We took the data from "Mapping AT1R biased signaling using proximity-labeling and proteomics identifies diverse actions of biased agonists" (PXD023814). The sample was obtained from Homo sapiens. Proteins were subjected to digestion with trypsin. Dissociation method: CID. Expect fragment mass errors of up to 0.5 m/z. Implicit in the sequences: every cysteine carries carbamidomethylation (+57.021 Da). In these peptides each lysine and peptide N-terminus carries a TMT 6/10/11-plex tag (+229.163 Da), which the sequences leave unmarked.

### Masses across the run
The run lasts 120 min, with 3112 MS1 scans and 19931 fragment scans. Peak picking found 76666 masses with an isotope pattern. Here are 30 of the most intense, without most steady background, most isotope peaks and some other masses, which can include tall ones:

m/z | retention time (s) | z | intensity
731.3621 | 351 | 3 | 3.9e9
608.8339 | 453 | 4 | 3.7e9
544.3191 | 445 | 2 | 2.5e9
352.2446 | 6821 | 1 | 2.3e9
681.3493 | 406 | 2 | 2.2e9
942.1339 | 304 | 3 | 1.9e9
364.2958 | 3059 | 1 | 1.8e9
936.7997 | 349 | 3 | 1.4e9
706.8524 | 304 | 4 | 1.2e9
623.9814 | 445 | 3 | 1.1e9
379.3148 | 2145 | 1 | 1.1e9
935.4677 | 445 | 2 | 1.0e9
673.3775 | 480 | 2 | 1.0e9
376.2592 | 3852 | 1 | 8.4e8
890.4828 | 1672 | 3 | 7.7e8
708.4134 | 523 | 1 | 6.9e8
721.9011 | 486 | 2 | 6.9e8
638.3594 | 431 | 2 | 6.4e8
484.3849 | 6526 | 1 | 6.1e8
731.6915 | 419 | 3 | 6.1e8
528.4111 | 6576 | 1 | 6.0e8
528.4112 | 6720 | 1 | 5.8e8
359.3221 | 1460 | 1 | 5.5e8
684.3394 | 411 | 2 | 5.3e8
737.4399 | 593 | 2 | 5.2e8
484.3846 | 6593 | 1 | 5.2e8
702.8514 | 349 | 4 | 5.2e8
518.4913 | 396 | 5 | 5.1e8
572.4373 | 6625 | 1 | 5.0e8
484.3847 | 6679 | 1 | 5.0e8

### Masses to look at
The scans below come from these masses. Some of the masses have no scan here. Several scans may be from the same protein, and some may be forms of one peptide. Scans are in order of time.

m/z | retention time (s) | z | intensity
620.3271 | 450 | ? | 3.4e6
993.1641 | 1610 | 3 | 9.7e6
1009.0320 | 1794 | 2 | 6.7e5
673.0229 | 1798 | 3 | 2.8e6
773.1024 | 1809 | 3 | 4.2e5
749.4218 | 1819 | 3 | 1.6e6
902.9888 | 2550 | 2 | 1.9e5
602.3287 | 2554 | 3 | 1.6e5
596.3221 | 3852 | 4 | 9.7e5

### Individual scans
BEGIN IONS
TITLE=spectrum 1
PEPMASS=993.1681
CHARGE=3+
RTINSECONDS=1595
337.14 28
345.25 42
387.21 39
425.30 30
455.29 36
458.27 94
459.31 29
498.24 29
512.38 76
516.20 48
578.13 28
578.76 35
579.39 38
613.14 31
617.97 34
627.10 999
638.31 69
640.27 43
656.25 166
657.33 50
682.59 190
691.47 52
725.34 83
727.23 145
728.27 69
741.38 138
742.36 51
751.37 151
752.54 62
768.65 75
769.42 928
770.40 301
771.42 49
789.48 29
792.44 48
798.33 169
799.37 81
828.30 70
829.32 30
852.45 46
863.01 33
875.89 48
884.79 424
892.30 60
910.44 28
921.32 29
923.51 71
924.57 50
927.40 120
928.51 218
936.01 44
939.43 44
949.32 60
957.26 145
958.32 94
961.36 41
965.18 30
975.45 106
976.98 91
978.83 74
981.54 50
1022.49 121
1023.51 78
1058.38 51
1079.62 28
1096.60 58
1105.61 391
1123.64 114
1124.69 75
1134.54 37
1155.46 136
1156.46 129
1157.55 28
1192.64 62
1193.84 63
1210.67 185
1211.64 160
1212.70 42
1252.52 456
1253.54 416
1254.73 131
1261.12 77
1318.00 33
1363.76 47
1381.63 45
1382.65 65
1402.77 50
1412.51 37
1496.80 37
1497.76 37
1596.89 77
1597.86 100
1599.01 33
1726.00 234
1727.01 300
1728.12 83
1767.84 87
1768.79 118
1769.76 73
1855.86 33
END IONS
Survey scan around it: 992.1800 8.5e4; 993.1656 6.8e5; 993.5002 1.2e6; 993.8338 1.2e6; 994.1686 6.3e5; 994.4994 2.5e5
First choice: DLPTIPGVTSPSSDEPPMEASQSHLR, probability 99%
Assignments: 345.25 is b1, 425.30 is y3, 458.27 is b2, 459.31 is b2 isotope, 627.10 is y11²⁺, 638.31 is b4-H2O, 640.27 is y5, 656.25 is b4, 657.33 is b4 isotope, 727.23 is y6, 728.27 is y6 isotope, 741.38 is b13²⁺ or a5, 751.37 is b5-H2O, 752.54 is b5-H2O isotope, 769.42 is b5, 770.40 is b5 isotope, 792.44 is y14²⁺, 798.33 is y7, 799.37 is y7 isotope, 884.79 is y16²⁺, 910.44 is y8-NH3, 923.51 is b7, 924.57 is b7 isotope, 927.40 is y8, 1022.49 is b8, 1023.51 is b8 isotope, 1058.38 is y9, 1123.64 is b9, 1124.69 is b9 isotope, 1155.46 is y10, 1192.64 is b10-H2O, 1210.67 is b10, 1211.64 is b10 isotope, 1252.52 is y11, 1253.54 is y11 isotope, 1381.63 is y12, 1596.89 is b14, 1767.84 is y16, 1768.79 is y16 isotope

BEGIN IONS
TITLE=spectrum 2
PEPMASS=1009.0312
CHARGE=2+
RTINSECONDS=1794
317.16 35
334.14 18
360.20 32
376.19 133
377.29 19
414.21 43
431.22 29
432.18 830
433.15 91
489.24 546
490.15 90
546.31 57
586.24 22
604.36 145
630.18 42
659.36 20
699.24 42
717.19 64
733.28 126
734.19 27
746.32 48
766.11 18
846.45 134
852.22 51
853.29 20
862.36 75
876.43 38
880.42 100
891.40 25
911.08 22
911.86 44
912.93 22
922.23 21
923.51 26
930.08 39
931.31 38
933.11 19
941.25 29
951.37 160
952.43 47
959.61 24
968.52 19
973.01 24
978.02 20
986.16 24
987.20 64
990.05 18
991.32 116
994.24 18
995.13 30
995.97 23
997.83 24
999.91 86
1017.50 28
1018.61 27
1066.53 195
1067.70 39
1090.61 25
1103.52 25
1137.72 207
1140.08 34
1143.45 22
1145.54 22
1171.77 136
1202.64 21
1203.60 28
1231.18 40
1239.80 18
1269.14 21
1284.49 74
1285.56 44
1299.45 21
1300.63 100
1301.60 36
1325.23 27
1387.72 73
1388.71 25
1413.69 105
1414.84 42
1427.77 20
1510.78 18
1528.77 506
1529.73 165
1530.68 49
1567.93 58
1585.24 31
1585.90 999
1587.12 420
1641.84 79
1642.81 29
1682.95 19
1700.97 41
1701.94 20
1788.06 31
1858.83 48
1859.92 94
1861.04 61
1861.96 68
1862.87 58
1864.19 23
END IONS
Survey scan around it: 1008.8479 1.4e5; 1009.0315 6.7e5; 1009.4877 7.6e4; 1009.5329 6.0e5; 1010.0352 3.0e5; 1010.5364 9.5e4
First choice: SDPTSYAGYIEDLK, probability 99%
Assignments: 317.16 is b1, 376.19 is y1, 377.29 is y1 isotope, 414.21 is b2-H2O, 432.18 is b2, 433.15 is b2 isotope, 489.24 is y2, 490.15 is y2 isotope, 586.24 is y3-H2O, 604.36 is y3, 630.18 is b4, 699.24 is b5-H2O, 717.19 is b5, 733.28 is y4, 734.19 is y4 isotope, 846.45 is y5, 862.36 is b6-H2O, 880.42 is b6, 951.37 is b7, 952.43 is b7 isotope, 991.32 is y6-H2O or b8-NH3, 999.91 is precursor-H2O²⁺, 1066.53 is y7, 1067.70 is y7 isotope, 1137.72 is y8, 1171.77 is b9, 1284.49 is b10, 1285.56 is b10 isotope, 1300.63 is y9, 1301.60 is y9 isotope, 1387.72 is y10, 1388.71 is y10 isotope, 1413.69 is b11, 1414.84 is b11 isotope, 1528.77 is b12, 1529.73 is b12 isotope, 1585.90 is y12, 1641.84 is b13, 1642.81 is b13 isotope, 1700.97 is y13, 1701.94 is y13 isotope

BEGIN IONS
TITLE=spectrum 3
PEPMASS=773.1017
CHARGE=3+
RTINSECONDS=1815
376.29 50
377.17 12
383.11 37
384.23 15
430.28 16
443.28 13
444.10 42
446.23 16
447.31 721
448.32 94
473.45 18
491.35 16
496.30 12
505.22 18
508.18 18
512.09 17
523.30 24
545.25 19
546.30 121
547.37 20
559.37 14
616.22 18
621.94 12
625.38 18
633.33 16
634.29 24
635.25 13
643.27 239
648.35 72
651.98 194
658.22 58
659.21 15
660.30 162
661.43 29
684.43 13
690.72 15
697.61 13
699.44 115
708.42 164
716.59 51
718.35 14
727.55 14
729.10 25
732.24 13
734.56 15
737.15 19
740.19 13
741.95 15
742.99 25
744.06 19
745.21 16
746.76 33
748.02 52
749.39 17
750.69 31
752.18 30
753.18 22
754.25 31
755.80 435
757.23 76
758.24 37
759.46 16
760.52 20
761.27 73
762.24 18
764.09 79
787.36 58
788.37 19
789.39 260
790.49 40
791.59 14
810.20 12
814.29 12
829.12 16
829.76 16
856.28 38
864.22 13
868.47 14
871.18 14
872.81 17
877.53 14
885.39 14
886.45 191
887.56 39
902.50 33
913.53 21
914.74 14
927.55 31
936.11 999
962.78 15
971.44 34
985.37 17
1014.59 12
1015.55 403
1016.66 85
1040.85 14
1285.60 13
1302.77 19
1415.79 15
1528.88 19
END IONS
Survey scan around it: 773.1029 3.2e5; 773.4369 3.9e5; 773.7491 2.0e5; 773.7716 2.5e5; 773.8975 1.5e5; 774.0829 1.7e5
First choice: TITLEVEPSDTIENVKA, probability 99%
Assignments: 447.31 is y2, 448.32 is y2 isotope, 546.30 is y3, 547.37 is y3 isotope, 643.27 is y4-NH3 or y10-NH3²⁺, 651.98 is y10²⁺, 660.30 is y4, 661.43 is y4 isotope, 699.44 is b11-H2O²⁺, 708.42 is b11²⁺, 716.59 is y11²⁺, 755.80 is b12-H2O²⁺, 787.36 is b5, 788.37 is b5 isotope, 789.39 is y5, 790.49 is y5 isotope, 886.45 is b6, 887.56 is b6 isotope, 902.50 is y6, 936.11 is b15²⁺, 1015.55 is b7, 1016.66 is b7 isotope

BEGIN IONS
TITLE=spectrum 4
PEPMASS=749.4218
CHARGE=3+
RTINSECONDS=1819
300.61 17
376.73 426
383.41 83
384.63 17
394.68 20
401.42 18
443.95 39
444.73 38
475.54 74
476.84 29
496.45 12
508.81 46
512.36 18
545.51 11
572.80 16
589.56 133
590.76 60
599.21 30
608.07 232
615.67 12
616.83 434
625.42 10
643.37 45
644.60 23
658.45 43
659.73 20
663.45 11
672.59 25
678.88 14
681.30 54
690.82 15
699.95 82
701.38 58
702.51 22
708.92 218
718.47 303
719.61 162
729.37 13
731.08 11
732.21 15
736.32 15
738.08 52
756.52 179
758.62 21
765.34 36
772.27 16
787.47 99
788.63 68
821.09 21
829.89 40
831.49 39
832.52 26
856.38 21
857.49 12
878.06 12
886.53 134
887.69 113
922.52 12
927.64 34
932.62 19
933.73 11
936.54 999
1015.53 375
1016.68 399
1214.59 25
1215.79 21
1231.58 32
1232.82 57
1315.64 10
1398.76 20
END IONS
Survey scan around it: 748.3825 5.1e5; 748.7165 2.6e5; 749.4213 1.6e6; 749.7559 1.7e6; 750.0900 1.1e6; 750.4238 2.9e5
Relative to scan 3, this peptide measures about 71.04 Da lighter. The peaks in common include scan 3's b5 and b7. Shifted by that mass, divided by the ion's charge: that scan's y3 to 475.54 (y2 here), y4 to 589.56 (y3 here), y5 to 718.47 (y4 here), y6 to 831.49 (y5 here), y10²⁺ to 616.83 (y9²⁺ here).
First choice: TITLEVEPSDTIENVK, probability 99%
Assignments: 475.54 is y2, 589.56 is y3, 616.83 is y9²⁺, 658.45 is b4, 701.38 is y4-NH3, 702.51 is y4-NH3 isotope, 718.47 is y4, 719.61 is y4 isotope, 787.47 is b5, 831.49 is y5, 832.52 is y5 isotope, 886.53 is b6 or b14²⁺, 1015.53 is b7, 1231.58 is y9

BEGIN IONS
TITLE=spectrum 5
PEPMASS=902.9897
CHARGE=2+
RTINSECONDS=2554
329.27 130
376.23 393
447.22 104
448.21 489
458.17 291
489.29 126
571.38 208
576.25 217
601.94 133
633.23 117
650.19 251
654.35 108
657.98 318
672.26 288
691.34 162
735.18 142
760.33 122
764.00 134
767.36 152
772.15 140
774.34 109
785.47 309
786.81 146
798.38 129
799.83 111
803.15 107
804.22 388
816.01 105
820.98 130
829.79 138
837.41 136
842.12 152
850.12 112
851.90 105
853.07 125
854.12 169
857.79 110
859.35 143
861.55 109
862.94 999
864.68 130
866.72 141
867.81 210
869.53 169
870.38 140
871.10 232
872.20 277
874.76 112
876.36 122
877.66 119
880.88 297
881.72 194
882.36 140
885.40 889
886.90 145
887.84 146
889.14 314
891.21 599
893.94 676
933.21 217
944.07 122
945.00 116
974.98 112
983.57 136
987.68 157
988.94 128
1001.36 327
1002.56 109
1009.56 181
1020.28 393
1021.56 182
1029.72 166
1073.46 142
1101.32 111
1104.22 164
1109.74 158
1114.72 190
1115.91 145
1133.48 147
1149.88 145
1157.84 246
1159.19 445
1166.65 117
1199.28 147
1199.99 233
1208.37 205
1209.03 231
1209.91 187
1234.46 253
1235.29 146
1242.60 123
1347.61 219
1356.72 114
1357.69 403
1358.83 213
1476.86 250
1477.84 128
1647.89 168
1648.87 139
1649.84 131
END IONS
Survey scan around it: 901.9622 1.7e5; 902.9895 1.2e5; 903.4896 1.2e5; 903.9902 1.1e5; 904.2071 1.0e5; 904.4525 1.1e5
First choice: VELTLSELQDMAAR, probability 99%
Assignments: 329.27 is b1, 448.21 is y4, 458.17 is b2, 571.38 is b3, 654.35 is b4-H2O, 672.26 is b4, 691.34 is y6, 767.36 is b5-H2O, 785.47 is b5, 804.22 is y7, 872.20 is b6, 893.94 is precursor-H2O²⁺, 933.21 is y8, 1001.36 is b7, 1020.28 is y9, 1114.72 is b8, 1115.91 is b8 isotope, 1133.48 is y10, 1234.46 is y11, 1235.29 is y11 isotope, 1242.60 is b9, 1347.61 is y12, 1357.69 is b10, 1358.83 is b10 isotope

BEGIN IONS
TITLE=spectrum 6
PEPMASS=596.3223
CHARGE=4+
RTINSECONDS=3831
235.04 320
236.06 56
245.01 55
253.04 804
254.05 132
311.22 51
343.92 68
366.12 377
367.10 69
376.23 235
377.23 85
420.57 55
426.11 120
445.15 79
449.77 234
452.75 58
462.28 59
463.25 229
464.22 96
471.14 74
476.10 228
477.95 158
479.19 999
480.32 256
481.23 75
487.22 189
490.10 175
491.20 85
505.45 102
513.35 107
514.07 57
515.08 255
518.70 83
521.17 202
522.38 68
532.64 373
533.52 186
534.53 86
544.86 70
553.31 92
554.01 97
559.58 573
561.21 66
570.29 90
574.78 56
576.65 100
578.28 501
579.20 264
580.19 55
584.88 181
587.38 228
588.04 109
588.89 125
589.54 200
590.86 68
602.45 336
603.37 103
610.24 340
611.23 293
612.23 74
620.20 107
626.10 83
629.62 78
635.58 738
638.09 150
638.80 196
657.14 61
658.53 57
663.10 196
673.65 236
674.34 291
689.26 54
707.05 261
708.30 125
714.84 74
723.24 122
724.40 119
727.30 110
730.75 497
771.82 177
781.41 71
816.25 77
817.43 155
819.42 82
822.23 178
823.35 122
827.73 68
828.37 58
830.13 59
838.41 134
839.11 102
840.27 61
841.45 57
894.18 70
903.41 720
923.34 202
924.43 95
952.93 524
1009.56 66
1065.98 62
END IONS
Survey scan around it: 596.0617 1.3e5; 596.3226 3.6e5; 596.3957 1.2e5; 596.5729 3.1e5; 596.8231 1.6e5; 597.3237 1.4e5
First choice: MEIVDHALHALTDEVIIPH, probability 99%
Assignments: 235.04 is y2-H2O, 253.04 is y2, 366.12 is y3, 367.10 is y3 isotope, 479.19 is y4, 480.32 is y4 isotope, 490.10 is b2, 513.35 is b7²⁺, 518.70 is y9²⁺, 559.58 is b13³⁺, 578.28 is y5, 602.45 is b14³⁺, 635.58 is b15³⁺, 638.80 is b9²⁺, 674.34 is a4 or b10²⁺, 689.26 is y6-H2O, 714.84 is y13²⁺, 730.75 is b11²⁺, 771.82 is b12-H2O²⁺, 817.43 is b5, 822.23 is y7, 823.35 is y7 isotope, 838.41 is b13²⁺, 903.41 is b14²⁺, 923.34 is y8, 924.43 is y8 isotope, 952.93 is b15²⁺

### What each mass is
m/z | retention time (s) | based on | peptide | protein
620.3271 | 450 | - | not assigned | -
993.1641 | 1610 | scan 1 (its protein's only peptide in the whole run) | DLPTIPGVTSPSSDEPPMEASQSHLR | EIF4EBP1 (rests on one peptide)
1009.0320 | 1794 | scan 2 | SDPTSYAGYIEDLK | ATP1B3
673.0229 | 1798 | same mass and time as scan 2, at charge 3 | SDPTSYAGYIEDLK | ATP1B3
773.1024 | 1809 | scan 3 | TITLEVEPSDTIENVKA | RPS27A (or a close relative)
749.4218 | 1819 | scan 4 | TITLEVEPSDTIENVK | RPS27A (or a close relative)
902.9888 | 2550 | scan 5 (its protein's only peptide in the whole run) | VELTLSELQDMAAR | PPP1R13B (rests on one peptide)
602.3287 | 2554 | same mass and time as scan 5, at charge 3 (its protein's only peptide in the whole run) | VELTLSELQDMAAR | PPP1R13B (rests on one peptide)
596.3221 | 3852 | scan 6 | MEIVDHALHALTDEVIIPH | CTNND1

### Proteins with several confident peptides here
- Scans 3 and 4: 2 peptides of Ubiquitin-ribosomal protein eS31 fusion protein (RPS27A, P62979). These scans cover residues 12-28 of its 156 residues. Each could also come from a close relative.